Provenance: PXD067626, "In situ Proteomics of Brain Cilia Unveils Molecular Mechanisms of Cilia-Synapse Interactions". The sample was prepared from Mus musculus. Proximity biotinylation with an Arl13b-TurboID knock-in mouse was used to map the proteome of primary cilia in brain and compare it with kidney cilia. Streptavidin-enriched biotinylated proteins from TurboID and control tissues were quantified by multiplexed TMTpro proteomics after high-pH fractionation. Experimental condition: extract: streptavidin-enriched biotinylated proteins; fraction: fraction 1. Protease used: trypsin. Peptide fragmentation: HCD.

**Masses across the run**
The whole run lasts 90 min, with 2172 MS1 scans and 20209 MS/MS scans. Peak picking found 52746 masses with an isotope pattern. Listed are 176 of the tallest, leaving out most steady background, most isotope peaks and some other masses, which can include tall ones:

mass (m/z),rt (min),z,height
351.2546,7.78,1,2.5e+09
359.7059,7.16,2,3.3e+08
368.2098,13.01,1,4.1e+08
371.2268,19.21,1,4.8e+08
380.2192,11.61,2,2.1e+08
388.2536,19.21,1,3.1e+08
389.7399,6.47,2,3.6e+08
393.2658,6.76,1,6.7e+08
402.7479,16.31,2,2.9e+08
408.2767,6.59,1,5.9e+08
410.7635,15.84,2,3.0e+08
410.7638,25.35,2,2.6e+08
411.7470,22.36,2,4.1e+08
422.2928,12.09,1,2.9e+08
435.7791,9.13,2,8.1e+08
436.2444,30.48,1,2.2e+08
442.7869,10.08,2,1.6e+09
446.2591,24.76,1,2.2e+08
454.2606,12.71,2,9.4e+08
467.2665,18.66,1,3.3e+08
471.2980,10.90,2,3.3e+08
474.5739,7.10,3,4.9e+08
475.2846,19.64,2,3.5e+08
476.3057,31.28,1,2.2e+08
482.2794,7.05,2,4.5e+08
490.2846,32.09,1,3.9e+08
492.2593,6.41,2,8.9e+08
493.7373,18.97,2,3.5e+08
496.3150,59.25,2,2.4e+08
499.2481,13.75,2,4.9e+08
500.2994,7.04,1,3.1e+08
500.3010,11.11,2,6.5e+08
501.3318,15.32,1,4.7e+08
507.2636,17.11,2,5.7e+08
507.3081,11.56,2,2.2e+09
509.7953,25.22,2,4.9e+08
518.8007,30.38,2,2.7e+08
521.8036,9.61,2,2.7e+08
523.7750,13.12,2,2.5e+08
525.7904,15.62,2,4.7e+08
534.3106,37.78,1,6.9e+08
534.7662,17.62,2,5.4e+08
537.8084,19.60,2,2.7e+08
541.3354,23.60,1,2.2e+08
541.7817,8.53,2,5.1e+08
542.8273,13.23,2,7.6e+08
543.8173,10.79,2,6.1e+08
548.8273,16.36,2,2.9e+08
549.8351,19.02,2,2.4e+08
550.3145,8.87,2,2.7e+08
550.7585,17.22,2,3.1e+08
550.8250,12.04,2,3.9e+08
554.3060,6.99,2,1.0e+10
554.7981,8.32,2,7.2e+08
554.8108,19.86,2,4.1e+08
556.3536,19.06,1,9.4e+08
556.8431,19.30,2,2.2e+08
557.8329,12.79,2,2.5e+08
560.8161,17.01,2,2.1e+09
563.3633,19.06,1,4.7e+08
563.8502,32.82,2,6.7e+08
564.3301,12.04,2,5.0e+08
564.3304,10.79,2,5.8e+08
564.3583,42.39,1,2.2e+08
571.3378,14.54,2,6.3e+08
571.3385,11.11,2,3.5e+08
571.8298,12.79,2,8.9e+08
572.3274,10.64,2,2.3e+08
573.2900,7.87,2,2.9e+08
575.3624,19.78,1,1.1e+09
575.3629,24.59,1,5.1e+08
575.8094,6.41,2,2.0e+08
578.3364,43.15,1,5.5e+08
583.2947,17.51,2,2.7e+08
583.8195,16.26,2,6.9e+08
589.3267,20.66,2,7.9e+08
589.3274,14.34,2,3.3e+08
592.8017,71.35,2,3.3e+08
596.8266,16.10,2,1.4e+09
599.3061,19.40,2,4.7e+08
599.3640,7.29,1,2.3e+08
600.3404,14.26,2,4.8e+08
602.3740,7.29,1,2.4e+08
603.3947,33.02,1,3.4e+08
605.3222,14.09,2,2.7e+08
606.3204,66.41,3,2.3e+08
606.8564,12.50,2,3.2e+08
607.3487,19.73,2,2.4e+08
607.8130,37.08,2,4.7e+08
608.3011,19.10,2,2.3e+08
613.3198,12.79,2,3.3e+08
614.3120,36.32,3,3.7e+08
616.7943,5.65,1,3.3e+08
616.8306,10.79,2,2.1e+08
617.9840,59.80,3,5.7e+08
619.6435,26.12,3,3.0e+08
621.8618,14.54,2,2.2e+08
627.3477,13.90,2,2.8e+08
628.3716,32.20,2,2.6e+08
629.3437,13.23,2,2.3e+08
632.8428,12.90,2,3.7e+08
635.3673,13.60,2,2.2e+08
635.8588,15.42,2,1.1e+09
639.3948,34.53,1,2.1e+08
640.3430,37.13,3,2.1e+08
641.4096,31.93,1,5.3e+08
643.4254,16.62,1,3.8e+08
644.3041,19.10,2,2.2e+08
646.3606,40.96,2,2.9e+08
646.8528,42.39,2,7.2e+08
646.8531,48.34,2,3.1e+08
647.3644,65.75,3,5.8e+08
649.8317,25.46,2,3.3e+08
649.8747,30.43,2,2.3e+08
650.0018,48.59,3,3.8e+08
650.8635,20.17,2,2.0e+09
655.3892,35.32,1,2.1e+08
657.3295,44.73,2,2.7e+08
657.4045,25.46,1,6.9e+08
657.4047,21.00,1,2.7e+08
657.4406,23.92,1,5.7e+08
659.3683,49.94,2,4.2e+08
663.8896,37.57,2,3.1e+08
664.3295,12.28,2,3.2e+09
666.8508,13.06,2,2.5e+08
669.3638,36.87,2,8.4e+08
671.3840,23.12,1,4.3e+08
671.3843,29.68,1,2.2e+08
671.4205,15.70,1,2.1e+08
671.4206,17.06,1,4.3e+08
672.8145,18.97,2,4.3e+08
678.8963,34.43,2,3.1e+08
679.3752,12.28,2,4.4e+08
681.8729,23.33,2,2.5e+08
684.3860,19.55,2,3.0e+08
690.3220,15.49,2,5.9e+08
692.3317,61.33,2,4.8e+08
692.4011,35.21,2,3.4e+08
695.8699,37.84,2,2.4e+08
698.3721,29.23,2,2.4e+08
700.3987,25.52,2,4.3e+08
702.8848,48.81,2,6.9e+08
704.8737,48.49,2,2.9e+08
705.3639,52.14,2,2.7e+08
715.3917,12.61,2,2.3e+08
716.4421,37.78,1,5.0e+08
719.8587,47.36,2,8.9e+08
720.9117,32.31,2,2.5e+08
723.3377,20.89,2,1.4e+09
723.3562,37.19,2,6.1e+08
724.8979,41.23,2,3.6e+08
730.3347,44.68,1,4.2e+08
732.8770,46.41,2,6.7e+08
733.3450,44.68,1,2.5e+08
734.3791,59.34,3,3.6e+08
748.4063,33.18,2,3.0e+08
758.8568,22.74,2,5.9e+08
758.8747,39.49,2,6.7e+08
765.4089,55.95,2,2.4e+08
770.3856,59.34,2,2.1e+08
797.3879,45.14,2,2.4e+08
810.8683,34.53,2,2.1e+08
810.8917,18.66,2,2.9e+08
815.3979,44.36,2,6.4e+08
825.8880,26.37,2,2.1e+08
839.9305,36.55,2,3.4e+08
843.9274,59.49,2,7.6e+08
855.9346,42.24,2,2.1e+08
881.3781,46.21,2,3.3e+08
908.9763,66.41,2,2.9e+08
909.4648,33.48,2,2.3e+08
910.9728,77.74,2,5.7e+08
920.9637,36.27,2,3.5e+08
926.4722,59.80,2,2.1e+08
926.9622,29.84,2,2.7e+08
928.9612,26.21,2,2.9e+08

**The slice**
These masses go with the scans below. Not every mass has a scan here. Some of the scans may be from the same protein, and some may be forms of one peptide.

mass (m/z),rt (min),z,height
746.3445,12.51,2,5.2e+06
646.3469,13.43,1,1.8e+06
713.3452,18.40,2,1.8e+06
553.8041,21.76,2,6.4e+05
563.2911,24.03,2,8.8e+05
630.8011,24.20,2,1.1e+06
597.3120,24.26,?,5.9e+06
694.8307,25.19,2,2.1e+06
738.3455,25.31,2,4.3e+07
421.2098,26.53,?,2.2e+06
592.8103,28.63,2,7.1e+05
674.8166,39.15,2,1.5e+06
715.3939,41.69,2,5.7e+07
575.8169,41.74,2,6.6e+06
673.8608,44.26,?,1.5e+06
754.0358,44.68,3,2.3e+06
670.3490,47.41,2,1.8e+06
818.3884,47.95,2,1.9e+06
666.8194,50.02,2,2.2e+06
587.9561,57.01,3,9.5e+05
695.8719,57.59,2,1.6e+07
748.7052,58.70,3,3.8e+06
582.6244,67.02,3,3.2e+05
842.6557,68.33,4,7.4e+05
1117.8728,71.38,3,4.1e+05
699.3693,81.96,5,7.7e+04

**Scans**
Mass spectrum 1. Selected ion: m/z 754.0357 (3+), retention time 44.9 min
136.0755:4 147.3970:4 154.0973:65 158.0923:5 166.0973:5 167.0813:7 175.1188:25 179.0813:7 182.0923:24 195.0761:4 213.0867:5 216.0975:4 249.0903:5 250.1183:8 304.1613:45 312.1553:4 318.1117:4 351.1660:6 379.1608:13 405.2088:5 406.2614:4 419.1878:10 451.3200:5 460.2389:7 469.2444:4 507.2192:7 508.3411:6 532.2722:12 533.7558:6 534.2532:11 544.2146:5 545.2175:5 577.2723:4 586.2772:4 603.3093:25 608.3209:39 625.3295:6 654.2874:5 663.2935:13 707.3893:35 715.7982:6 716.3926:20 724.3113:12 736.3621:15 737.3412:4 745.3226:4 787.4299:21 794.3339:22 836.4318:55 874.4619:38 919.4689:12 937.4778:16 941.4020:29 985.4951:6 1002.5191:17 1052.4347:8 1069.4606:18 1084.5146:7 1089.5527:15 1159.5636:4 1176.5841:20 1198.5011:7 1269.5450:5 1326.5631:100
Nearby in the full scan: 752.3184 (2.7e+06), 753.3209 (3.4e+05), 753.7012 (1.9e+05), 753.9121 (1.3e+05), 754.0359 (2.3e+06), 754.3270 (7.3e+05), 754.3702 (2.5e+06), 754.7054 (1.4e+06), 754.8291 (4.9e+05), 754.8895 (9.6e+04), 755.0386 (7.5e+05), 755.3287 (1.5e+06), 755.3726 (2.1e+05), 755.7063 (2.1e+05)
Call: [TMTpro]-TSDVETM[Oxidation]SSQSALALDER - confident
Source protein: Microtubule-associated protein 1B (Map1b, P14873)
Identified fragments: 836.4318 is b5 | 304.1613 is y2 | 608.3209 is b3 | 874.4619 is y8 | 707.3893 is b4 | 603.3093 is y5 | 175.1188 is y1 | 787.4299 is y7 | 716.3926 is y6 | 1176.5841 is y11 | 1002.5191 is y9 | 937.4778 is b6 | 1089.5527 is y10 | 919.4689 is b6-18 | 532.2722 is y4 | 419.1878 is y3 | 1084.5146 is b7 | 985.4951 is y9-17 | 249.0903 is internal TM[Oxidation] | 158.0923 is y1-17 | 406.2614 is b1 | 1159.5636 is y11-17 | 586.2772 is y5-17 | 216.0975 is internal SQ

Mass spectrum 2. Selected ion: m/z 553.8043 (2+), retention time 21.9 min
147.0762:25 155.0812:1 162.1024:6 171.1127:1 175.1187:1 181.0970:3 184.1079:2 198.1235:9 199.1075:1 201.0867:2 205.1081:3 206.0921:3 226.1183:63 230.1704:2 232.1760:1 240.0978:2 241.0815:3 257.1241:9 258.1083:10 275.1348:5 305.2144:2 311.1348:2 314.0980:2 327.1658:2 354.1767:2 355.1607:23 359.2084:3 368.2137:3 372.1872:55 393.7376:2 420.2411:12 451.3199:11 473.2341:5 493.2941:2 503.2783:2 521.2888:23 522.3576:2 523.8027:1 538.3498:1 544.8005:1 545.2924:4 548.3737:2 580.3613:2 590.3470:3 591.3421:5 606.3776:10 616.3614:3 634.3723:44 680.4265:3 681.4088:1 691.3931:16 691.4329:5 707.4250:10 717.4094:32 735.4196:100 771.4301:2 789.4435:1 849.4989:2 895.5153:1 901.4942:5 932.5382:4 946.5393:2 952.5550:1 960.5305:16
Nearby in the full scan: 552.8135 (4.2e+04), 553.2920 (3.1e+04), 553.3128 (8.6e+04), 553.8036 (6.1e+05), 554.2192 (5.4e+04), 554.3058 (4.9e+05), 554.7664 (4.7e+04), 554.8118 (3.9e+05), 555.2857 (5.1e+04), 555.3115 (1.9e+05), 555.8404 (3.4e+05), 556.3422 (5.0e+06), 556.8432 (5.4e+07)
Call: [TMTpro]-DTITPQQ - confident
Source protein: Protein PALS2 (Pals2, Q9JLB0)
Identified fragments: 735.4196 is b4 | 226.1183 is internal PQ | 372.1872 is y3 | 634.3723 is b3 | 717.4094 is b4-18 | 147.0762 is y1 | 355.1607 is y3-17 | 521.2888 is b2 | 960.5305 is b6 | 420.2411 is b1 | 606.3776 is a3 | 258.1083 is y2-17 | 707.4250 is a4 | 257.1241 is y2-18 | 198.1235 is internal PQ-28 | 275.1348 is y2 | 473.2341 is y4 | 932.5382 is a6 | 545.2924 is parent-17^2+ | 616.3614 is b3-18 | 181.0970 is internal TP-18 | 354.1767 is y3-18 | 503.2783 is b2-18 | 493.2941 is a2 | 305.2144 is cleaved tag | 327.1658 is internal TPQ | 171.1127 is internal TP-28 | 544.8005 is parent-18^2+ | 199.1075 is internal TP

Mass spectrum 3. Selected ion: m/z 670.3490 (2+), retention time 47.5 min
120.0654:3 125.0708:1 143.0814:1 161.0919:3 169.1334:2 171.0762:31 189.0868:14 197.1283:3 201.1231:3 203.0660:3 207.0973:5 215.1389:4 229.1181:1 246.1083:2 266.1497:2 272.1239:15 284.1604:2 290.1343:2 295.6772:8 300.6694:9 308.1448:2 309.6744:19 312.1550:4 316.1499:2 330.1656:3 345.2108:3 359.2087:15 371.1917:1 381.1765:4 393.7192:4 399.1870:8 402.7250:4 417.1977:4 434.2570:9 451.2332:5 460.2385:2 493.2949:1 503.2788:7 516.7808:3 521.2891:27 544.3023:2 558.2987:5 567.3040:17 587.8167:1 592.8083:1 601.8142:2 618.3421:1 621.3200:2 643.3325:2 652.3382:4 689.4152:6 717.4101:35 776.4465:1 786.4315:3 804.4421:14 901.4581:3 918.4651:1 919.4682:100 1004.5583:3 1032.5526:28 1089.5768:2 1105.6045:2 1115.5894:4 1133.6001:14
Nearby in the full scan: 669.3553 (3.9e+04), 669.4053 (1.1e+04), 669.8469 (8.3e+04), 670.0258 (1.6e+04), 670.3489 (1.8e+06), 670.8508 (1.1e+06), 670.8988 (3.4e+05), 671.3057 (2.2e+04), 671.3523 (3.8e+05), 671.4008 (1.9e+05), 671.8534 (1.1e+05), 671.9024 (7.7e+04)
Call: [TMTpro]-ESPVSDLTST - confident
Source protein: Microtubule-associated protein 1B (Map1b, P14873)
Identified fragments: 919.4682 is b6 | 717.4101 is b4 | 1032.5526 is b7 | 521.2891 is b2 | 189.0868 is y2-18 | 804.4421 is b5 | 1133.6001 is b8 | 434.2570 is b1 | 399.1870 is internal PVSD | 503.2788 is b2-18 | 689.4152 is a4 | 207.0973 is y2 | 417.1977 is internal SDLT | 1115.5894 is b8-18 | 215.1389 is internal LT | 312.1550 is internal DLT-18 | 201.1231 is internal DL-28 | 120.0654 is y1 | 330.1656 is internal DLT | 1004.5583 is a7 | 786.4315 is b5-18 | 203.0660 is internal SD | 197.1283 is internal PV | 901.4581 is b6-18 | 284.1604 is internal SPV | 316.1499 is internal SDL | 308.1448 is y3 | 266.1497 is internal SPV-18 | 169.1334 is internal PV-28 | 1105.6045 is a8 | 290.1343 is y3-18 | 776.4465 is a5 | 229.1181 is internal DL | 618.3421 is b3 | 371.1917 is internal SPVS | 493.2949 is a2

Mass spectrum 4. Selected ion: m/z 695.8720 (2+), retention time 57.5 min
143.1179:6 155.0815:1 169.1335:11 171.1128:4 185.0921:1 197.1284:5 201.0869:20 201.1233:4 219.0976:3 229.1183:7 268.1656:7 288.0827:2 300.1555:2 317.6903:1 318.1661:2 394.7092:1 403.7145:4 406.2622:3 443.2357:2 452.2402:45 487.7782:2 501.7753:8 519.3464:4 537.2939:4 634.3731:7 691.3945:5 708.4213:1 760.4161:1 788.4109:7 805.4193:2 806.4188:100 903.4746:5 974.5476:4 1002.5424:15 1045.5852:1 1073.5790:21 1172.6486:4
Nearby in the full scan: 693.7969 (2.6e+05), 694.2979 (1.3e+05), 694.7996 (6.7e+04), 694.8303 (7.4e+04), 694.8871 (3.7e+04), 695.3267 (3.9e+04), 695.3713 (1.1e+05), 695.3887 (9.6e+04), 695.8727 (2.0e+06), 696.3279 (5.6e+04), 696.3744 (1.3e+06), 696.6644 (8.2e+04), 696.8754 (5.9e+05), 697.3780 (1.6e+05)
Call: [TMTpro]-TLDGDPVAVEA - confident
Source protein: Cysteine sulfinic acid decarboxylase (Csad, Q9DBE0)
Identified fragments: 806.4188 is b5 | 1073.5790 is b8 | 201.0869 is y2-18 | 1002.5424 is b7 | 169.1335 is internal PV-28 | 229.1183 is internal LD | 268.1656 is internal PVA | 634.3731 is b3 | 788.4109 is b5-18 | 143.1179 is internal VA-28 | 197.1284 is internal PV | 691.3945 is b4 | 903.4746 is b6 | 1172.6486 is b9 | 201.1233 is internal LD-28 | 974.5476 is a7 | 519.3464 is b2 | 171.1128 is internal VA | 219.0976 is y2 | 406.2622 is b1 | 288.0827 is internal DGD | 318.1661 is y3 | 300.1555 is y3-18 | 1045.5852 is a8

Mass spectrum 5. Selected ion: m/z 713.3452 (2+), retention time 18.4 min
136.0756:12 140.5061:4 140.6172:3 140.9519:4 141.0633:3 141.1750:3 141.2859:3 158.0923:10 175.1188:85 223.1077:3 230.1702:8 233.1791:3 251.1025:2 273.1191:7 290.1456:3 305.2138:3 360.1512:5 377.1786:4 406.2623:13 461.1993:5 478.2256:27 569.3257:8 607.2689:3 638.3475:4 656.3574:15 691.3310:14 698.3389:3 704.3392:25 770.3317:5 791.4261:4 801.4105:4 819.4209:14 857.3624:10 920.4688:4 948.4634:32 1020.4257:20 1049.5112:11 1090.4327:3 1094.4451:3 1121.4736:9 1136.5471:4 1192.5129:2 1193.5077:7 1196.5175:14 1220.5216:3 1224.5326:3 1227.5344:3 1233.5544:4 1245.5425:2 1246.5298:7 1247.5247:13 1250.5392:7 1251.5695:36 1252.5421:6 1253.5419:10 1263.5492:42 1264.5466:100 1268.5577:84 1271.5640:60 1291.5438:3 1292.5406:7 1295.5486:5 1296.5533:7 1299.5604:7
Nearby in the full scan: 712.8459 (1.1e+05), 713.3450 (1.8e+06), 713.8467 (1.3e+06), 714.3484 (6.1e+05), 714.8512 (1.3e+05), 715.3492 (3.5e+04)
Call: [TMTpro]-TYSYETSDR - confident
Source protein: Microtubule-associated protein 1B (Map1b, P14873)
Identified fragments: 175.1188 is y1 | 1251.5695 is b8 | 948.4634 is b5 | 478.2256 is y4 | 704.3392 is parent-18^2+ | 1020.4257 is y8 | 656.3574 is b3 | 819.4209 is b4 | 406.2623 is b1 | 136.0756 is imm. Y | 1049.5112 is b6 | 158.0923 is y1-17 | 857.3624 is y7 | 569.3257 is b2 | 273.1191 is y2-17 | 461.1993 is y4-17 | 360.1512 is y3-17 | 770.3317 is y6 | 638.3475 is b3-18 | 1136.5471 is b7 | 791.4261 is a4 | 801.4105 is b4-18 | 920.4688 is a5 | 377.1786 is y3 | 1233.5544 is b8-18 | 290.1456 is y2 | 305.2138 is cleaved tag | 607.2689 is y5 | 223.1077 is internal YS-28 | 251.1025 is internal YS

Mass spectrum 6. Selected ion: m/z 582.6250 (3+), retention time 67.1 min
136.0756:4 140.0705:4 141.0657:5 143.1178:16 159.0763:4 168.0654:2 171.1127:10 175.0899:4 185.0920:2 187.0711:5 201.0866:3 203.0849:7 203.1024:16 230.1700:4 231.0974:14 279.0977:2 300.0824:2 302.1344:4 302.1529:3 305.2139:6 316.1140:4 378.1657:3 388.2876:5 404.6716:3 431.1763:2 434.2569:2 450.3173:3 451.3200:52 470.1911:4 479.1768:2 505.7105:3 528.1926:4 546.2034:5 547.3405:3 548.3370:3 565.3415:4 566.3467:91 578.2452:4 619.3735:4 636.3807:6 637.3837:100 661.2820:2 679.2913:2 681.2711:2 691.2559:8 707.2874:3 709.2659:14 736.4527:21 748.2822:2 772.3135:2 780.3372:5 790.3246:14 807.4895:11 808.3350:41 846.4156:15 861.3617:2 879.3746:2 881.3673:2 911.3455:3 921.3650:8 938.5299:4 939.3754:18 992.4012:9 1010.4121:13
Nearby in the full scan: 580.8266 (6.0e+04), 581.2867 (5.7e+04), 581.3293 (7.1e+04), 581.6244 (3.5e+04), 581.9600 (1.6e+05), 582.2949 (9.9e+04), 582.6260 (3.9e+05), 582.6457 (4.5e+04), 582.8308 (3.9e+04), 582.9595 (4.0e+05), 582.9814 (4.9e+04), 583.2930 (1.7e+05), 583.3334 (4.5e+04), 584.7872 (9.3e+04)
Call: TEAEDYVMAVADK[TMTpro] - confident
Source protein: Microtubule-associated protein 1B (Map1b, P14873)
Identified fragments: 637.3837 is y3 | 566.3467 is y2 | 451.3200 is y1 | 808.3350 is b7 | 736.4527 is y4 | 939.3754 is b8 | 203.1024 is a2 | 143.1178 is internal AV-28 | 231.0974 is b2 | 790.3246 is b7-18 | 709.2659 is b6 | 1010.4121 is b9 | 807.4895 is y5 | 171.1127 is internal AV | 992.4012 is b9-18 | 691.2559 is b6-18 | 921.3650 is b8-18 | 203.0849 is internal MA | 305.2139 is cleaved tag | 780.3372 is a7 | 546.2034 is b5 | 187.0711 is internal AD | 175.0899 is internal MA-28 | 528.1926 is b5-18 | 316.1140 is internal AED | 136.0756 is imm. Y | 938.5299 is y6 | 302.1344 is b3 | 159.0763 is internal AD-28 | 619.3735 is y3-18 | 302.1529 is internal VMA | 378.1657 is internal DYV | 548.3370 is y2-18 | 201.0866 is internal EA | 479.1768 is internal AEDY | 279.0977 is internal DY | 431.1763 is b4 | 681.2711 is a6

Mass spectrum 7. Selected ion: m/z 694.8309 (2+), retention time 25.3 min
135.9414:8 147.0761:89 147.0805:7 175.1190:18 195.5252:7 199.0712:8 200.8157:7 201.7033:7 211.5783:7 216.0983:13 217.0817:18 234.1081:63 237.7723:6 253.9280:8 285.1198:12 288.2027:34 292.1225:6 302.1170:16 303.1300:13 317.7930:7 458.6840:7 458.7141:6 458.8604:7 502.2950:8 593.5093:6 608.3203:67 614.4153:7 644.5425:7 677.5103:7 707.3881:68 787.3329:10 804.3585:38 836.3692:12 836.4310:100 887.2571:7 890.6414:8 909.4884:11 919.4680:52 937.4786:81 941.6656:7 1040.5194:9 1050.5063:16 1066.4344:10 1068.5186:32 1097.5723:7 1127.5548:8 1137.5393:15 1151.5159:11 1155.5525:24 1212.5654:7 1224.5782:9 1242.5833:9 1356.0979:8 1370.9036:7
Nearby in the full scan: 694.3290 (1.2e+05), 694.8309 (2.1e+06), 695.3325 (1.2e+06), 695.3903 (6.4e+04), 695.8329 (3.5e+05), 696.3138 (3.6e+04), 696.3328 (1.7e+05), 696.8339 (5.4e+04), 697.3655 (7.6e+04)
Compared with scan 1, this peptide measures about 871.44 Da lighter. Recurring here: that scan's b3, b4, b5 and b6.
Call: [TMTpro]-TSDVETMSSQ - confident
Source protein: Microtubule-associated protein 1B (Map1b, P14873)
Identified fragments: 836.4310 is b5 | 147.0761 is y1 | 937.4786 is b6 | 707.3881 is b4 | 608.3203 is b3 | 234.1081 is y2 | 919.4680 is b6-18 | 1068.5186 is b7 | 1155.5525 is b8 | 217.0817 is y2-17 | 1050.5063 is b7-18 | 1137.5393 is b8-18 | 303.1300 is y3-18 | 216.0983 is y2-18 | 909.4884 is a6 | 1224.5782 is b9-18 | 1040.5194 is a7 | 1242.5833 is b9 | 1127.5548 is a8

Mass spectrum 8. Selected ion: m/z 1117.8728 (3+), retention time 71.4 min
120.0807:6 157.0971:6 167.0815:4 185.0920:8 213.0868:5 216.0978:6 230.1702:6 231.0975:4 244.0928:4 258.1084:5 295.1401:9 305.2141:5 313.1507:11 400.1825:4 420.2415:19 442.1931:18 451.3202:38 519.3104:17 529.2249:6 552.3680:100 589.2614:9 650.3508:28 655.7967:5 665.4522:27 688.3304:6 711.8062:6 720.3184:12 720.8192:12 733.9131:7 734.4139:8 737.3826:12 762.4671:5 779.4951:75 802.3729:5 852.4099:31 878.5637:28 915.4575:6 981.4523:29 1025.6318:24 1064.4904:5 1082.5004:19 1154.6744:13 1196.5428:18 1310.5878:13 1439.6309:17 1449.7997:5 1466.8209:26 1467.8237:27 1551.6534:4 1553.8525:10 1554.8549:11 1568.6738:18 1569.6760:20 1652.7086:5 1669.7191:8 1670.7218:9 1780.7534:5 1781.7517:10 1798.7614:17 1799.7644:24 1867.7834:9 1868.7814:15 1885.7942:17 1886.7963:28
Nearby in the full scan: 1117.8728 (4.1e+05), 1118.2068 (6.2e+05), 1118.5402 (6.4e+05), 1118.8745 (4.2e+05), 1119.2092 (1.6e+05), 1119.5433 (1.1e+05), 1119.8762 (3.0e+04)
Call: [TMTpro]-DVMSDETNNEETESPSQEFVNITK[TMTpro] - confident
Source protein: Microtubule-associated protein 1B (Map1b, P14873)
Identified fragments: 552.3680 is y2 | 779.4951 is y4 | 451.3202 is y1 | 852.4099 is b5 | 981.4523 is b6 | 650.3508 is b3 | 878.5637 is y5 | 1886.7963 is b14 13C | 1467.8237 is y10 13C | 665.4522 is y3 | 1466.8209 is y10 | 1799.7644 is b13 13C | 1025.6318 is y6 | 1569.6760 is b11 13C | 420.2415 is b1 | 1082.5004 is b7 | 1196.5428 is b8 | 1568.6738 is b11 | 442.1931 is internal PSQE | 1885.7942 is b14 | 1439.6309 is b10 | 1798.7614 is b13 | 519.3104 is b2 | 1868.7814 is b14-17 | 1154.6744 is y7 | 1310.5878 is b9 | 737.3826 is b4 | 313.1507 is internal PSQ | 1554.8549 is y11 13C | 1553.8525 is y11 | 1781.7517 is b13-18 13C | 589.2614 is internal PSQEF | 1670.7218 is b12 13C | 295.1401 is internal PSQ-18 | 1867.7834 is b14-18 | 185.0920 is internal SP | 734.4139 is y10^2+ 13C | 1669.7191 is b12 | 733.9131 is y10^2+ | 688.3304 is internal PSQEFV | 157.0971 is internal SP-28 | 216.0978 is internal TN | 120.0807 is imm. F | 1449.7997 is y10-17 | 258.1084 is internal QE | 762.4671 is y4-17 | 1780.7534 is b13-18 | 1064.4904 is b7-18 | 213.0868 is internal ET-18 | 305.2141 is cleaved tag | 231.0975 is internal ET | 244.0928 is internal NE | 1551.6534 is b11-17 | 400.1825 is internal SPSQ | 167.0815 is internal SP-18

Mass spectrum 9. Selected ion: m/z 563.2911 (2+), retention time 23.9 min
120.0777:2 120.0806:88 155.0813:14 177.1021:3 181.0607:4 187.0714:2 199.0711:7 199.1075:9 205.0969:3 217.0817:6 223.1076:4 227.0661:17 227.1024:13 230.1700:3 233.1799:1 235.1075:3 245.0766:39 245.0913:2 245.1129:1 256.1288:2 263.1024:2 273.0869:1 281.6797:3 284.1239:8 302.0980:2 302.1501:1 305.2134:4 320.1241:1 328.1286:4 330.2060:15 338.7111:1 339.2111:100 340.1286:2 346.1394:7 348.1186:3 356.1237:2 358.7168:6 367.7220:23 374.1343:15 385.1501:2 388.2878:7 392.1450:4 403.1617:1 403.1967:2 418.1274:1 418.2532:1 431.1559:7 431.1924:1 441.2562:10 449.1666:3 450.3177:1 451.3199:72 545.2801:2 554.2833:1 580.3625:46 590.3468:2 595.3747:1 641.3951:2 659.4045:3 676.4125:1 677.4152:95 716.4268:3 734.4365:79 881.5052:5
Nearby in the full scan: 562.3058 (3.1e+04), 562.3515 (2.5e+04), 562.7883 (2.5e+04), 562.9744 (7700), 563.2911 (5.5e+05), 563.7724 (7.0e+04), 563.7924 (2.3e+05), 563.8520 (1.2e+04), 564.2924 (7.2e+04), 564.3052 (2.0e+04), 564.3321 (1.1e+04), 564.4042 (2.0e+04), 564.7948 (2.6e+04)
Call: EDFGPEK[TMTpro] - confident
Source protein: Microtubule-associated protein 1B (Map1b, P14873)
Identified fragments: 677.4152 is y3 | 120.0806 is imm. F | 734.4365 is y4 | 451.3199 is y1 | 580.3625 is y2 | 245.0766 is b2 | 367.7220 is y4^2+ | 227.0661 is b2-18 | 374.1343 is b3-18 | 155.0813 is internal GP | 227.1024 is internal PE | 441.2562 is y5^2+ | 199.1075 is internal PE-28 | 284.1239 is internal GPE | 431.1559 is b4-18 | 217.0817 is a2 | 358.7168 is y4-18^2+ | 881.5052 is y5 | 305.2134 is cleaved tag | 392.1450 is b3 | 235.1075 is internal DF-28 | 205.0969 is internal FG | 177.1021 is internal FG-28 | 659.4045 is y3-18 | 449.1666 is b4 | 716.4268 is y4-18 | 263.1024 is internal DF | 554.2833 is parent-18^2+ | 431.1924 is internal FGPE | 320.1241 is internal DFG | 302.1501 is internal FGP

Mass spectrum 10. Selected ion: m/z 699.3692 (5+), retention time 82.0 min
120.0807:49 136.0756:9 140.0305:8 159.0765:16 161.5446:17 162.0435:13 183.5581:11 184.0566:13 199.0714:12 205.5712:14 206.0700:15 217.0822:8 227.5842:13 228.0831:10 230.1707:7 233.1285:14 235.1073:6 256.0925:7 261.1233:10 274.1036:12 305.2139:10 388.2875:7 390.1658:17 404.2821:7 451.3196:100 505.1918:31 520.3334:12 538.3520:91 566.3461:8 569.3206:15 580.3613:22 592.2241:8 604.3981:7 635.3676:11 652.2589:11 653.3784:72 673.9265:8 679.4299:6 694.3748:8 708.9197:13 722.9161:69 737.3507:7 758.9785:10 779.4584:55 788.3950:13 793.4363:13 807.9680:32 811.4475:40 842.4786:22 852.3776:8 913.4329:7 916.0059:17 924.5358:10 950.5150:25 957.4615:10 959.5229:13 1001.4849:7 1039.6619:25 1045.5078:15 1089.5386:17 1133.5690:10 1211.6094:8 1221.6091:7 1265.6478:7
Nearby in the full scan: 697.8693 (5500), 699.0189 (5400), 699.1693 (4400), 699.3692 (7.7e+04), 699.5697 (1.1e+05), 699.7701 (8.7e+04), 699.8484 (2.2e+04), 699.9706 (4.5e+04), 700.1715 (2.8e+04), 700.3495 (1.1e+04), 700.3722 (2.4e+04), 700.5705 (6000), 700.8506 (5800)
Call: [TMTpro]-VLSPLRS[Phospho]PPLLGSESPYEDFLSADSK[TMTpro] - leaning or [TMTpro]-VLS[Phospho]PLRSPPLLGSESPYEDFLSADSK[TMTpro] - doubtful
The site of the modification is ambiguous.
Source protein: Microtubule-associated protein 1B (Map1b, P14873)
Identified fragments (best match): 451.3196 is y1 | 538.3520 is y2 | 653.3784 is y3 | 722.9161 is b10^2+ | 779.4584 is b11^2+ | 120.0807 is imm. F | 811.4475 is y5 | 807.9680 is b12^2+ | 505.1918 is internal PYED | 1039.6619 is b7-98 | 950.5150 is b15-18^2+ | 842.4786 is b13-18^2+ | 916.0059 is b14^2+ | 390.1658 is internal PYE | 159.0765 is internal SA | 569.3206 is b7^2+ | 233.1285 is internal PY-28 | 793.4363 is y5-18 | 959.5229 is b15^2+ | 788.3950 is y11^2+ | 274.1036 is internal GSE | 199.0714 is internal SE-18 | 652.2589 is internal PYEDF | 635.3676 is y3-18 | 924.5358 is y6 | 305.2139 is cleaved tag | 261.1233 is internal PY | 758.9785 is b12-98^2+ | 136.0756 is imm. Y | 1211.6094 is b19^2+ | 217.0822 is internal SE | 673.9265 is b10-98^2+ | 256.0925 is internal GSE-18 | 404.2821 is b1 | 604.3981 is b3

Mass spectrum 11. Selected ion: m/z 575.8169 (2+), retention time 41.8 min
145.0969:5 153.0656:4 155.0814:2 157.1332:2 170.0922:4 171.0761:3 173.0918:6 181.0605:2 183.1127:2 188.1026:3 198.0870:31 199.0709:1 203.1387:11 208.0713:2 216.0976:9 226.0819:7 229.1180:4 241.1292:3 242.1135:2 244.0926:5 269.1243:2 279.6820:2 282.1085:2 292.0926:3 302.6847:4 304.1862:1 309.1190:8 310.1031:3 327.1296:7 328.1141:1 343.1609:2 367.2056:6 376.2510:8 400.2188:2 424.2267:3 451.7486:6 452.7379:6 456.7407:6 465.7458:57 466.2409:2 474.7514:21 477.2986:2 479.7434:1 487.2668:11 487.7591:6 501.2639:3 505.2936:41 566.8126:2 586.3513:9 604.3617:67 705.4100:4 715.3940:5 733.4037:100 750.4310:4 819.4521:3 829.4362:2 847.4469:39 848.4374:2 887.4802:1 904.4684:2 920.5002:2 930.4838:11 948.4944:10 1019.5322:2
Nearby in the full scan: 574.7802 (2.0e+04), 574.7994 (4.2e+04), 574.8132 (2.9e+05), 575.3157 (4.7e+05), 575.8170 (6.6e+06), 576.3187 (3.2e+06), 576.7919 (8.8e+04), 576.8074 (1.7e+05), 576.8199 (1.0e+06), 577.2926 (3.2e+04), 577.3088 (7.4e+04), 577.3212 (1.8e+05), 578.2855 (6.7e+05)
Call: [TMTpro]-AEVENTAL - confident
Source protein: Retinaldehyde-binding protein 1 (Rlbp1, Q9Z275)
Identified fragments: 733.4037 is b4 | 604.3617 is b3 | 505.2936 is b2 | 847.4469 is b5 | 198.0870 is internal NT-18 | 930.4838 is b6-18 | 203.1387 is y2 | 948.4944 is b6 | 586.3513 is b3-18 | 216.0976 is internal NT | 376.2510 is b1 | 226.0819 is internal EN-18 | 173.0918 is internal TA | 244.0926 is internal EN | 145.0969 is internal TA-28 | 715.3940 is b4-18 | 705.4100 is a4 | 229.1180 is internal EV | 188.1026 is internal NT-28 | 819.4521 is a5 | 920.5002 is a6 | 1019.5322 is b7 | 829.4362 is b5-18 | 155.0814 is internal TA-18 | 477.2986 is a2 | 400.2188 is y4-18 | 343.1609 is internal VEN | 566.8126 is parent-18^2+ | 304.1862 is y3

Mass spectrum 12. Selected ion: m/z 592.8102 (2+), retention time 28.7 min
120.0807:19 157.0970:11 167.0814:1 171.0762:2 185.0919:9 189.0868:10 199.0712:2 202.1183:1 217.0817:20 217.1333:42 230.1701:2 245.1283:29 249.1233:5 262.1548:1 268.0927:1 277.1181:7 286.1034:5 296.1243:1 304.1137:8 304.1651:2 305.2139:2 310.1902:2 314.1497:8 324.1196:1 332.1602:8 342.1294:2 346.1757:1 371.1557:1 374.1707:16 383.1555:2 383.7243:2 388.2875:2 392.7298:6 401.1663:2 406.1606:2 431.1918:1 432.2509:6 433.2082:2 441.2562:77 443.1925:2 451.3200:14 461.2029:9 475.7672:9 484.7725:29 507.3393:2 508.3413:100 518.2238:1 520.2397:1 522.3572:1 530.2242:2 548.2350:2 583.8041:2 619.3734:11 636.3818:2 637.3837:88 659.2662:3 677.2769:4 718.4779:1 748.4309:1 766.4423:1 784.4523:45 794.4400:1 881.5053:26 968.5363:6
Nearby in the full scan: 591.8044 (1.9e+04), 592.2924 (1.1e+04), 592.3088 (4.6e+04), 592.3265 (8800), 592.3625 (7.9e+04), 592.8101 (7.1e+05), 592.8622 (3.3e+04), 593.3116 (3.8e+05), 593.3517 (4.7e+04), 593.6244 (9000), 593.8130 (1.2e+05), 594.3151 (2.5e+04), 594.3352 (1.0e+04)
Call: SESPFEGK[TMTpro] - confident
Source protein: Microtubule-associated protein 1B (Map1b, P14873)
Identified fragments: 508.3413 is y2 | 637.3837 is y3 | 441.2562 is y5^2+ | 784.4523 is y4 | 217.1333 is internal PF-28 | 484.7725 is y6^2+ | 245.1283 is internal PF | 881.5053 is y5 | 217.0817 is b2 | 120.0807 is imm. F | 374.1707 is internal PFE | 451.3200 is y1 | 157.0970 is internal SP-28 | 619.3734 is y3-18 | 189.0868 is a2 | 185.0919 is internal SP | 475.7672 is y6-18^2+ | 461.2029 is internal ESPF | 304.1137 is b3 | 314.1497 is internal SPF-18 | 332.1602 is internal SPF | 277.1181 is internal FE | 392.7298 is y4^2+ | 968.5363 is y6 | 432.2509 is y5-18^2+ | 249.1233 is internal FE-28 | 286.1034 is b3-18 | 677.2769 is b6 | 659.2662 is b6-18 | 548.2350 is b5 | 199.0712 is b2-18 | 583.8041 is parent-18^2+ | 383.1555 is b4-18 | 401.1663 is b4 | 383.7243 is y4-18^2+ | 305.2139 is cleaved tag | 530.2242 is b5-18 | 766.4423 is y4-18 | 520.2397 is a5 | 431.1918 is internal PFEG | 167.0814 is internal SP-18

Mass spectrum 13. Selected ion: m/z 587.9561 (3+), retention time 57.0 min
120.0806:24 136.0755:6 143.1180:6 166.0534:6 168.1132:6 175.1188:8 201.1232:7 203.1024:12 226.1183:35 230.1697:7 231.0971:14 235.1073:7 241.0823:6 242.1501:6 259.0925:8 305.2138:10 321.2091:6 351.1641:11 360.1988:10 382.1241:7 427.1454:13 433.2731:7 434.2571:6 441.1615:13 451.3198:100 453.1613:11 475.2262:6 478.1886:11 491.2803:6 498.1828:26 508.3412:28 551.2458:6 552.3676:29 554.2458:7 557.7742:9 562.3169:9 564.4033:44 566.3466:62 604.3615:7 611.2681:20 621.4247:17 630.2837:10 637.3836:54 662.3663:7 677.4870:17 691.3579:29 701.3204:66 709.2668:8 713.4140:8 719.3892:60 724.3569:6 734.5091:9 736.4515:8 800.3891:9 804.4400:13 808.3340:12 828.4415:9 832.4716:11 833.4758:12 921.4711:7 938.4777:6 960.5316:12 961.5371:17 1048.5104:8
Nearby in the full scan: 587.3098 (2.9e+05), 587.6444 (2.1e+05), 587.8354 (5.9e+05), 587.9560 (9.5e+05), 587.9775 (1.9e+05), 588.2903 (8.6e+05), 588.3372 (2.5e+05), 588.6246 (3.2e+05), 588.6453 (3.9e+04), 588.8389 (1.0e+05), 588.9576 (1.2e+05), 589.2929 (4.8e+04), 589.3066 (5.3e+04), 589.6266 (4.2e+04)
Against scan 6, the neutral mass is about 15.99 Da heavier. Shared peaks include scan 6's b2, b6, b7, y1, y2, y3 and y4.
Call: TEAEDYVM[Oxidation]AVADK[TMTpro] - confident
Source protein: Microtubule-associated protein 1B (Map1b, P14873)
Identified fragments: 451.3198 is y1 | 566.3466 is y2 | 637.3836 is y3 | 231.0971 is b2 | 203.1024 is a2 | 808.3340 is b7 | 305.2138 is cleaved tag | 736.4515 is y4 | 709.2668 is b6 | 136.0755 is imm. Y | 242.1501 is internal AVA

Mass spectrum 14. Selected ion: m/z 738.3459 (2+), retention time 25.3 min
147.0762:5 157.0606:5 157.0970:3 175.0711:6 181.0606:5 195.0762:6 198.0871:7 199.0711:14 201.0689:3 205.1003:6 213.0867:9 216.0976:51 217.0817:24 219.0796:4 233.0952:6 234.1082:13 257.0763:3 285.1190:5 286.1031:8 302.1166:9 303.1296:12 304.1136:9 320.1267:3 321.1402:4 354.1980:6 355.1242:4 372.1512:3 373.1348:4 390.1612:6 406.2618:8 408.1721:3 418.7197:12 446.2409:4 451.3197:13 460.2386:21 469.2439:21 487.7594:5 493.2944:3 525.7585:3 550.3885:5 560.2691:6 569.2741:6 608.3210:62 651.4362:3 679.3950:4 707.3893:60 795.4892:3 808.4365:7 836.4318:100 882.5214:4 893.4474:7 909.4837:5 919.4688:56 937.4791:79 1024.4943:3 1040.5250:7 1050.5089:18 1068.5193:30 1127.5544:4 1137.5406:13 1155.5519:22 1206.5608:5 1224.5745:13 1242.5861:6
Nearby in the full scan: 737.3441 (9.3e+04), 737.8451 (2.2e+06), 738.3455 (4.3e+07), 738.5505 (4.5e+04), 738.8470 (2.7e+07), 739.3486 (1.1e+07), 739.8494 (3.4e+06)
Compared with scan 7, the neutral mass is about 87.03 Da heavier. Recurring here: that scan's b3, b4, b5, b6, b7, b8 and b9. Shifted by that mass: that scan's y1 to 234.1082 (y2 here), y2 to 321.1402 (y3 here).
Call: [TMTpro]-TSDVETMSSQS - confident
Source protein: Microtubule-associated protein 1B (Map1b, P14873)
Identified fragments: 836.4318 is b5 | 937.4791 is b6 | 608.3210 is b3 | 707.3893 is b4 | 919.4688 is b6-18 | 216.0976 is y2-18 | 1068.5193 is b7 | 217.0817 is y2-17 | 1155.5519 is b8 | 1050.5089 is b7-18 | 234.1082 is y2 | 1137.5406 is b8-18 | 1224.5745 is b9-18 | 303.1296 is y3-18 | 302.1166 is internal TMS-18 | 304.1136 is y3-17 | 406.2618 is b1 | 808.4365 is a5 | 1040.5250 is a7 | 175.0711 is internal SS | 390.1612 is y4-18 | 1242.5861 is b9 | 233.0952 is internal TM | 205.1003 is internal TM-28 | 147.0762 is internal SS-28 | 157.0606 is internal SS-18 | 909.4837 is a6 | 679.3950 is a4 | 219.0796 is internal MS | 321.1402 is y3 | 1127.5544 is a8 | 320.1267 is internal TMS | 408.1721 is y4 | 493.2944 is b2 | 201.0689 is internal MS-18

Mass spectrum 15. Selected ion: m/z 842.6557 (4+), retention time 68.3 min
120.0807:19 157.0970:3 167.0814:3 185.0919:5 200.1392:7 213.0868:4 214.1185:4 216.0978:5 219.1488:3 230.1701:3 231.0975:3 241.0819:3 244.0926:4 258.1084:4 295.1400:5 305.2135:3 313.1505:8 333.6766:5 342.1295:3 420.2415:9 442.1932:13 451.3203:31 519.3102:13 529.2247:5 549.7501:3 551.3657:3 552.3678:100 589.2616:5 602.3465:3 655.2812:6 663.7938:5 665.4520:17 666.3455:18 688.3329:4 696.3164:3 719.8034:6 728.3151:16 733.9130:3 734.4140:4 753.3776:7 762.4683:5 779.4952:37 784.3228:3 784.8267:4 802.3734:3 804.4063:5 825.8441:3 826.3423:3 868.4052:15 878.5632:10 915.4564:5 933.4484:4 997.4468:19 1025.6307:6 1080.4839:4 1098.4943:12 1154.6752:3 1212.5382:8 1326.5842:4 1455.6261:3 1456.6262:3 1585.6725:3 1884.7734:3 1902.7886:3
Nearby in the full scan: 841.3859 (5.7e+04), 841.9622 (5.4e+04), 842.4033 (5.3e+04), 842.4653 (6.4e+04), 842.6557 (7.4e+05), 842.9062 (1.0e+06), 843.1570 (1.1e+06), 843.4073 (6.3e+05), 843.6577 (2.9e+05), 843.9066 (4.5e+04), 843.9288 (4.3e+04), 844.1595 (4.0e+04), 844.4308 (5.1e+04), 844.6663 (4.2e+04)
Compared with scan 8, this peptide measures about 16.00 Da heavier. Shared peaks include scan 8's y1, y2, y3, y4, y5, y6, y7 and y10^2+. Shifted by that mass: that scan's b3 to 666.3455, b4 to 753.3776, b5 to 868.4052, b6 to 997.4468, b7 to 1098.4943.
Call: [TMTpro]-DVM[Oxidation]SDETNNEETESPSQEFVNITK[TMTpro] - confident
Source protein: Microtubule-associated protein 1B (Map1b, P14873)
Identified fragments: 552.3678 is y2 | 779.4952 is y4 | 451.3203 is y1 | 120.0807 is imm. F | 997.4468 is b6 | 666.3455 is b3 | 665.4520 is y3 | 868.4052 is b5 | 519.3102 is b2 | 442.1932 is internal PSQE | 1098.4943 is b7 | 878.5632 is y5 | 420.2415 is b1 | 1212.5382 is b8 | 313.1505 is internal PSQ | 753.3776 is b4 | 1025.6307 is y6 | 762.4683 is y4-17 | 295.1400 is internal PSQ-18 | 185.0919 is internal SP | 589.2616 is internal PSQEF | 804.4063 is b5-64 | 216.0978 is internal TN | 933.4484 is b6-64 | 734.4140 is y10^2+ 13C | 1080.4839 is b7-18 | 214.1185 is internal VN | 213.0868 is internal ET-18 | 688.3329 is internal PSQEFV | 258.1084 is internal QE | 1326.5842 is b9 | 244.0926 is internal NE | 1456.6262 is b10 13C | 1455.6261 is b10 | 231.0975 is internal ET | 1154.6752 is y7 | 157.0970 is internal SP-28 | 167.0814 is internal SP-18 | 305.2135 is cleaved tag | 733.9130 is y10^2+ | 1884.7734 is b14-17 | 602.3465 is b3-64

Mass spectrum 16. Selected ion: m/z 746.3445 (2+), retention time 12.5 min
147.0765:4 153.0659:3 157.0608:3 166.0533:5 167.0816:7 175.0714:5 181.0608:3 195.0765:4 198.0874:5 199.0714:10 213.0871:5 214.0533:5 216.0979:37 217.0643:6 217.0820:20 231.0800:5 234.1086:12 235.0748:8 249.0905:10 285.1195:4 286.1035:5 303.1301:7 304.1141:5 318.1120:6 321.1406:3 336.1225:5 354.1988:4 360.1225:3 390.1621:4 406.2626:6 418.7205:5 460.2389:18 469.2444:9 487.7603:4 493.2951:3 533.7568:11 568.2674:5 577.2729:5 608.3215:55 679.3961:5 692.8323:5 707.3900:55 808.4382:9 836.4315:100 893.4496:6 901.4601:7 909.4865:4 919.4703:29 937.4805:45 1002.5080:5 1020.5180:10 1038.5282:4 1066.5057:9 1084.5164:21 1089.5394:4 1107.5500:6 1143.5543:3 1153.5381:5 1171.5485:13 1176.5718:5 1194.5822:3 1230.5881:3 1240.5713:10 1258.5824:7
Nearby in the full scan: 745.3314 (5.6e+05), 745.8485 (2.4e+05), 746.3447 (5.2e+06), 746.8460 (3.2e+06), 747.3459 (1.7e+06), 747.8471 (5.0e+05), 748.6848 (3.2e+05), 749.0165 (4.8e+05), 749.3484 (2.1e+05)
Relative to scan 14, the neutral mass is about 16.00 Da heavier. Recurring here: scan 14's b1, b2, b3, b4, b5, b6, y2 and y3. Moved by the same mass: that scan's b7 to 1084.5164, b8 to 1171.5485, b9 to 1258.5824.
Call: [TMTpro]-TSDVETM[Oxidation]SSQS - confident
Source protein: Microtubule-associated protein 1B (Map1b, P14873)
Identified fragments: 836.4315 is b5 | 707.3900 is b4 | 608.3215 is b3 | 937.4805 is b6 | 216.0979 is y2-18 | 919.4703 is b6-18 | 1084.5164 is b7 | 217.0820 is y2-17 | 1171.5485 is b8 | 234.1086 is y2 | 1020.5180 is b7-64 | 1240.5713 is b9-18 | 249.0905 is internal TM[Oxidation] | 808.4382 is a5 | 1066.5057 is b7-18 | 235.0748 is internal M[Oxidation]S | 1258.5824 is b9 | 303.1301 is y3-18 | 406.2626 is b1 | 217.0643 is internal M[Oxidation]S-18 | 1107.5500 is b8-64 | 318.1120 is internal TM[Oxidation]S-18 | 231.0800 is internal TM[Oxidation]-18 | 1153.5381 is b8-18 | 304.1141 is y3-17 | 679.3961 is a4 | 175.0714 is internal SS | 336.1225 is internal TM[Oxidation]S | 390.1621 is y4-18 | 909.4865 is a6 | 147.0765 is internal SS-28 | 157.0608 is internal SS-18 | 493.2951 is b2 | 321.1406 is y3 | 1230.5881 is a9 | 1143.5543 is a8 | 1194.5822 is b9-64

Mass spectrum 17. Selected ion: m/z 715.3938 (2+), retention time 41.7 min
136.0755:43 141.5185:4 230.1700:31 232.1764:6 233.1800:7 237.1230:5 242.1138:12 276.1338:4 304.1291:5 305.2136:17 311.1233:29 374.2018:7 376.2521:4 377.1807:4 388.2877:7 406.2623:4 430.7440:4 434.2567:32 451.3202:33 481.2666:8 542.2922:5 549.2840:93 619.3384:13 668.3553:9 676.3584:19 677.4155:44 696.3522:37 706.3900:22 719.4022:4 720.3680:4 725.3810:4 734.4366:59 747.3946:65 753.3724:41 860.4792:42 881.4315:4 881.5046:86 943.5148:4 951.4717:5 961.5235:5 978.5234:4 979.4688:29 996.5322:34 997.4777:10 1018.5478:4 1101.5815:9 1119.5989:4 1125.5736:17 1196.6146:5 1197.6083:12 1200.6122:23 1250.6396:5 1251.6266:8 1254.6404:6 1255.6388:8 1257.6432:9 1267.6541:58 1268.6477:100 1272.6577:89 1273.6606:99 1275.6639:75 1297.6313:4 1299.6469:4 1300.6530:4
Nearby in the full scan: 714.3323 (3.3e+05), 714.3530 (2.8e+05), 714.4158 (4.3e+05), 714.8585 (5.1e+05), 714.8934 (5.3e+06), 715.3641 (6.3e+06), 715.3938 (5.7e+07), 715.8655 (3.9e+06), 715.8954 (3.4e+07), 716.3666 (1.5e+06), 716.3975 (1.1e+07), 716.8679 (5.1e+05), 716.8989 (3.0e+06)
Compared with scan 9, this peptide measures about 304.21 Da heavier. Shared peaks include scan 9's y1, y3, y4 and y5. Moved by the same mass: scan 9's b2 to 549.2840, b3 to 696.3522, b4 to 753.3724.
Call: [TMTpro]-EDFGPEK[TMTpro] - confident
Source protein: Microtubule-associated protein 1B (Map1b, P14873)
Identified fragments: 549.2840 is b2 | 881.5046 is y5 | 734.4366 is y4 | 677.4155 is y3 | 753.3724 is b4 | 696.3522 is b3 | 996.5322 is y6 | 451.3202 is y1 | 434.2567 is b1 | 979.4688 is b6 | 706.3900 is parent-18^2+ | 305.2136 is cleaved tag | 668.3553 is a3 | 951.4717 is a6 | 406.2623 is a1 | 725.3810 is a4 | 978.5234 is y6-18

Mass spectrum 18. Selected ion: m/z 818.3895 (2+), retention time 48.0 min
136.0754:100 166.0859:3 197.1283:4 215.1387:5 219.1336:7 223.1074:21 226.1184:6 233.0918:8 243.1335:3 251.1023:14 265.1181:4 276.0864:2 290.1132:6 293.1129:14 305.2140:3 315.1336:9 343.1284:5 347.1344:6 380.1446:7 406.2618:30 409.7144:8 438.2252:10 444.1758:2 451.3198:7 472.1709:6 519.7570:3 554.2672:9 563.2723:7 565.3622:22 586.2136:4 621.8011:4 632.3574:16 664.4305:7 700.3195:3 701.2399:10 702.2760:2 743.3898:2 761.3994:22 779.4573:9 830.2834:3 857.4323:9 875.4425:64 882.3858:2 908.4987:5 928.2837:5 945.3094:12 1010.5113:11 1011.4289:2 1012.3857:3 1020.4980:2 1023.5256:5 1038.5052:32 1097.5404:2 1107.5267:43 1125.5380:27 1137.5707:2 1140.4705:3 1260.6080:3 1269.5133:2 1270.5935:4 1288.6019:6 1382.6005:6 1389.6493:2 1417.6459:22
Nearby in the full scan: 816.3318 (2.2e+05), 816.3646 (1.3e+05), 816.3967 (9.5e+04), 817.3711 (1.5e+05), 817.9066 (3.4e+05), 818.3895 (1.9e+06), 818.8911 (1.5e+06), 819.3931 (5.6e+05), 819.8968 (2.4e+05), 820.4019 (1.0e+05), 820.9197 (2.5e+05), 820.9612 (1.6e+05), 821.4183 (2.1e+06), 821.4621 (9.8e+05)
Call: [TMTpro]-TPEEGGYSYEIS - confident
Source protein: Microtubule-associated protein 1B (Map1b, P14873)
Identified fragments: 136.0754 is imm. Y | 875.4425 is b6 | 1107.5267 is b8-18 | 1038.5052 is b7 | 406.2618 is b1 | 1125.5380 is b8 | 761.3994 is b4 | 1417.6459 is b10 | 223.1074 is internal YS-28 | 632.3574 is b3 | 293.1129 is internal YE | 251.1023 is internal YS | 1010.5113 is a7 | 857.4323 is b6-18 | 233.0918 is internal YS-18 | 219.1336 is y2 | 380.1446 is internal SYE | 1288.6019 is b9 | 215.1387 is internal EI-28 | 265.1181 is internal YE-28 | 1270.5935 is b9-18 | 1260.6080 is a9 | 305.2140 is cleaved tag | 243.1335 is internal EI | 1020.4980 is b7-18 | 1097.5404 is a8 | 743.3898 is b4-18 | 1389.6493 is a10

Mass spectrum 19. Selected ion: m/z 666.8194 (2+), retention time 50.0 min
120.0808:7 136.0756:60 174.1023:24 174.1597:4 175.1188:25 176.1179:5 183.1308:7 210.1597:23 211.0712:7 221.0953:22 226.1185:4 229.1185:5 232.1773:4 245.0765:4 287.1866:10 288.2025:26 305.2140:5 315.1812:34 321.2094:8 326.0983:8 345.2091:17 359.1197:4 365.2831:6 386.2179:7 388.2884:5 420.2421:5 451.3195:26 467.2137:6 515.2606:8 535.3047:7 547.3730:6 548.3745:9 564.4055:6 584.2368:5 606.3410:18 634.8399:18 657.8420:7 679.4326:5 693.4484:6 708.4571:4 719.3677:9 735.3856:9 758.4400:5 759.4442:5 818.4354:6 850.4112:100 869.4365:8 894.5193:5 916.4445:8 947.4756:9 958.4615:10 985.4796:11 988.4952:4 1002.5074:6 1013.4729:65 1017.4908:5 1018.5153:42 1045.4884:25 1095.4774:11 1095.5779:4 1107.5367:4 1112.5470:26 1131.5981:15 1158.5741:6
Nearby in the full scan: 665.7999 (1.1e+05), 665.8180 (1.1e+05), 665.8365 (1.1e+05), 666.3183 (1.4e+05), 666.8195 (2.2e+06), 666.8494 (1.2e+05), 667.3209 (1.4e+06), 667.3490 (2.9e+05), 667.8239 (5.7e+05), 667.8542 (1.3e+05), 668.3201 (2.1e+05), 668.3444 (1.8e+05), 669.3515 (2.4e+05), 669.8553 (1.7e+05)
Call: [TMTpro]-TEAEDYVMA - confident
Source protein: Microtubule-associated protein 1B (Map1b, P14873)
Identified fragments: 850.4112 is b5 | 1013.4729 is b6 | 136.0756 is imm. Y | 1112.5470 is b7 | 221.0953 is y2 | 606.3410 is b3 | 985.4796 is a6 | 735.3856 is b4 | 535.3047 is b2 | 305.2140 is cleaved tag

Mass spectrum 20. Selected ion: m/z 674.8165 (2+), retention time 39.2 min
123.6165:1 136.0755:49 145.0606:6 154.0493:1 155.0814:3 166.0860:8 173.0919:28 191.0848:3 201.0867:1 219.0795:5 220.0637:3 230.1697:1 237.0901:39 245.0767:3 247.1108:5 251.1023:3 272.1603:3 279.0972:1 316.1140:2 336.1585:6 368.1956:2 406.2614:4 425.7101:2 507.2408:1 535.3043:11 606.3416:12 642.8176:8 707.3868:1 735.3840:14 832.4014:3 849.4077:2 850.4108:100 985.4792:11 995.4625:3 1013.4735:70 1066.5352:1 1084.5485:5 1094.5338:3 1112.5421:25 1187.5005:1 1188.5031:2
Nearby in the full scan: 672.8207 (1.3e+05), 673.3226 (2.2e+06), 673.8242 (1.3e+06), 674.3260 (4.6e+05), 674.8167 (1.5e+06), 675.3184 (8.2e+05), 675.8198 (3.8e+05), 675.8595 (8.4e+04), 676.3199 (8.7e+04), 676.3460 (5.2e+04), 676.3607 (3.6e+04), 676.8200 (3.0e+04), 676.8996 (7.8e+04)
Against scan 19, this peptide measures about 15.99 Da heavier. The peaks in common include scan 19's b2, b3, b4, b5, b6 and b7. Moved by the same mass: that scan's y2 to 237.0901.
Call: [TMTpro]-TEAEDYVM[Oxidation]A - confident
Source protein: Microtubule-associated protein 1B (Map1b, P14873)
Identified fragments: 850.4108 is b5 | 1013.4735 is b6 | 136.0755 is imm. Y | 237.0901 is y2 | 173.0919 is y2-64 | 1112.5421 is b7 | 735.3840 is b4 | 606.3416 is b3 | 535.3043 is b2 | 985.4792 is a6 | 642.8176 is parent-64^2+ | 336.1585 is y3 | 219.0795 is y2-18 | 1084.5485 is a7 | 247.1108 is internal VM[Oxidation] | 406.2614 is b1 | 832.4014 is b5-18 | 245.0767 is internal ED | 1094.5338 is b7-18 | 272.1603 is y3-64 | 251.1023 is internal DY-28 | 995.4625 is b6-18 | 316.1140 is internal AED | 707.3868 is a4 | 279.0972 is internal DY | 201.0867 is internal EA

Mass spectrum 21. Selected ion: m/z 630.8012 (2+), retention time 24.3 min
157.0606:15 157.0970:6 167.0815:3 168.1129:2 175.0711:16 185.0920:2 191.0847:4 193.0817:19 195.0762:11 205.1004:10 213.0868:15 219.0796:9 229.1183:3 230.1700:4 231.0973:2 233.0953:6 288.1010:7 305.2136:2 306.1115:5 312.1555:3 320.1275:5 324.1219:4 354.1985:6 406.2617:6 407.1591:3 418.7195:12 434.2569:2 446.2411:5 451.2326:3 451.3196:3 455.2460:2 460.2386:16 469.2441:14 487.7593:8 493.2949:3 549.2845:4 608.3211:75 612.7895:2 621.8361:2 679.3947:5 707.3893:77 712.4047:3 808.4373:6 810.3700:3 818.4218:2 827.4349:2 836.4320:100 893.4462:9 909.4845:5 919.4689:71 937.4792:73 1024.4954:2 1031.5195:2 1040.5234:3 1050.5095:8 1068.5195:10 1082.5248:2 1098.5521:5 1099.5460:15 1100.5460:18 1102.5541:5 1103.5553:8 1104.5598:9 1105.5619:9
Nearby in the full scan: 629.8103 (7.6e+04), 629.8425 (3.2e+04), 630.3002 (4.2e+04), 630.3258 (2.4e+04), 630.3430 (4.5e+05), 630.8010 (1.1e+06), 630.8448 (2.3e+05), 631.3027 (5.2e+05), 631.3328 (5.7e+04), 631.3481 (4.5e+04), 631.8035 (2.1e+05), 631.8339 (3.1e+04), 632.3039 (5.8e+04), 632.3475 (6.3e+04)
Compared with scan 7, this peptide measures about 128.06 Da lighter. Shared peaks include that scan's b3, b4, b5, b6 and b7.
Call: [TMTpro]-TSDVETMSS - confident
Source protein: Microtubule-associated protein 1B (Map1b, P14873)
Identified fragments: 836.4320 is b5 | 707.3893 is b4 | 608.3211 is b3 | 937.4792 is b6 | 919.4689 is b6-18 | 193.0817 is y2 | 175.0711 is y2-18 | 213.0868 is internal ET-18 | 205.1004 is internal TM-28 | 1068.5195 is b7 | 219.0796 is internal MS | 1050.5095 is b7-18 | 808.4373 is a5 | 233.0953 is internal TM | 406.2617 is b1 | 306.1115 is y3-18 | 909.4845 is a6 | 679.3947 is a4 | 320.1275 is internal TMS | 191.0847 is internal MS-28 | 324.1219 is y3 | 1040.5234 is a7 | 229.1183 is internal VE | 407.1591 is y4-18 | 493.2949 is b2 | 231.0973 is internal ET | 305.2136 is cleaved tag | 818.4218 is b5-18

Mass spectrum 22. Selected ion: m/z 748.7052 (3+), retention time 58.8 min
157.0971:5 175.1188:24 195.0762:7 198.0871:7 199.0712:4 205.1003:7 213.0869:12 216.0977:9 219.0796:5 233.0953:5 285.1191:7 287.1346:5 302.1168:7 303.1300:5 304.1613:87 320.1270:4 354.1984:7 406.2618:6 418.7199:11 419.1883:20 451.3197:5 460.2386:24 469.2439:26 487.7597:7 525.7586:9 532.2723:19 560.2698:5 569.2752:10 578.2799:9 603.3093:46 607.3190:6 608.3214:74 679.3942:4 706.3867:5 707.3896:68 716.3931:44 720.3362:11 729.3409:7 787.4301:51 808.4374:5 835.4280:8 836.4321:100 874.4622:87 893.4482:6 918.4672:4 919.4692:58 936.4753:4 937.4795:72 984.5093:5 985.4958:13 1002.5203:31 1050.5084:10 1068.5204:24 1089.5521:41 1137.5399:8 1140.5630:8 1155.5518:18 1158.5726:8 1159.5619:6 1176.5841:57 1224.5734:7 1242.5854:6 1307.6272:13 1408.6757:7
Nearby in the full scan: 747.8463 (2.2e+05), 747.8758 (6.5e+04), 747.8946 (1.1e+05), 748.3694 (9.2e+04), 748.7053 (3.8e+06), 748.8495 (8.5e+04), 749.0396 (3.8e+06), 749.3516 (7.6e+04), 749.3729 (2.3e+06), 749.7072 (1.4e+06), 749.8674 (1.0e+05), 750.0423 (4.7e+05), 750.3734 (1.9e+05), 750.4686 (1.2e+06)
Relative to scan 1, this peptide measures about 15.99 Da lighter. The peaks in common include scan 1's y4, y5, y6, y7, y8, y9, y10 and y11. Moved by the same mass: that scan's b7 to 1068.5204.
Call: [TMTpro]-TSDVETMSSQSALALDER - confident
Source protein: Microtubule-associated protein 1B (Map1b, P14873)
Identified fragments: 836.4321 is b5 | 304.1613 is y2 | 874.4622 is y8 | 608.3214 is b3 | 937.4795 is b6 | 707.3896 is b4 | 919.4692 is b6-18 | 1176.5841 is y11 | 787.4301 is y7 | 603.3093 is y5 | 716.3931 is y6 | 1089.5521 is y10 | 1002.5203 is y9 | 1068.5204 is b7 | 175.1188 is y1 | 419.1883 is y3 | 532.2723 is y4 | 1155.5518 is b8 | 985.4958 is y9-17 | 1307.6272 is y12 | 1050.5084 is b7-18 | 216.0977 is internal SQ | 1137.5399 is b8-18 | 1158.5726 is y11-18 | 302.1168 is internal TMS-18 | 205.1003 is internal TM-28 | 1224.5734 is b9-18 | 285.1191 is internal SSQ-18 | 198.0871 is internal SQ-18 | 1408.6757 is y13 | 1159.5619 is y11-17 | 1242.5854 is b9 | 406.2618 is b1 | 233.0953 is internal TM | 303.1300 is internal SSQ | 287.1346 is y2-17 | 808.4374 is a5 | 984.5093 is y9-18 | 219.0796 is internal MS | 320.1270 is internal TMS | 679.3942 is a4

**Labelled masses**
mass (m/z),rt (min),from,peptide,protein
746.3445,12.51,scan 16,[TMTpro]-TSDVETM[Oxidation]SSQS,Map1b
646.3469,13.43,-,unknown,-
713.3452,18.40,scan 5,[TMTpro]-TYSYETSDR,Map1b
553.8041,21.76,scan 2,[TMTpro]-DTITPQQ,Pals2
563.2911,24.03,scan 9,EDFGPEK[TMTpro],Map1b
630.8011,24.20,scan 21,[TMTpro]-TSDVETMSS,Map1b
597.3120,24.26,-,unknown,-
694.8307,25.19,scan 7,[TMTpro]-TSDVETMSSQ,Map1b
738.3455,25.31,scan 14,[TMTpro]-TSDVETMSSQS,Map1b
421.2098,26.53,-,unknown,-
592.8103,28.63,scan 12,SESPFEGK[TMTpro],Map1b
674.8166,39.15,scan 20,[TMTpro]-TEAEDYVM[Oxidation]A,Map1b
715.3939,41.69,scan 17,[TMTpro]-EDFGPEK[TMTpro],Map1b
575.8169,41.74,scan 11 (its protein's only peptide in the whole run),[TMTpro]-AEVENTAL,Rlbp1 (rests on one peptide)
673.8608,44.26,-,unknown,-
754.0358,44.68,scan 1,[TMTpro]-TSDVETM[Oxidation]SSQSALALDER,Map1b
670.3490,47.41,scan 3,[TMTpro]-ESPVSDLTST,Map1b
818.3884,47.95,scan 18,[TMTpro]-TPEEGGYSYEIS,Map1b
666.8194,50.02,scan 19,[TMTpro]-TEAEDYVMA,Map1b
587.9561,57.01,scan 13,TEAEDYVM[Oxidation]AVADK[TMTpro],Map1b
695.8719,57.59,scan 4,[TMTpro]-TLDGDPVAVEA,Csad
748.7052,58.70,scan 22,[TMTpro]-TSDVETMSSQSALALDER,Map1b
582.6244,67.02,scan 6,TEAEDYVMAVADK[TMTpro],Map1b
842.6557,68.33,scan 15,[TMTpro]-DVM[Oxidation]SDETNNEETESPSQEFVNITK[TMTpro],Map1b
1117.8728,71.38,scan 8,[TMTpro]-DVMSDETNNEETESPSQEFVNITK[TMTpro],Map1b
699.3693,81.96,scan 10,[TMTpro]-VLSPLRS[Phospho]PPLLGSESPYEDFLSADSK[TMTpro] (site uncertain),Map1b

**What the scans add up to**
- Scans 1, 3, 5, 6, 7, 8, 9, 10, 12, 13, 14, 15, 16, 17, 18, 19, 20, 21 and 22: 13 peptides of Microtubule-associated protein 1B (Map1b, P14873). These scans cover residues 1036-1048, 1138-1161, 1389-1414, 1420-1427, 1437-1446, 1465-1471, 1473-1490, 1945-1956 and 2052-2060 of its 2464 residues.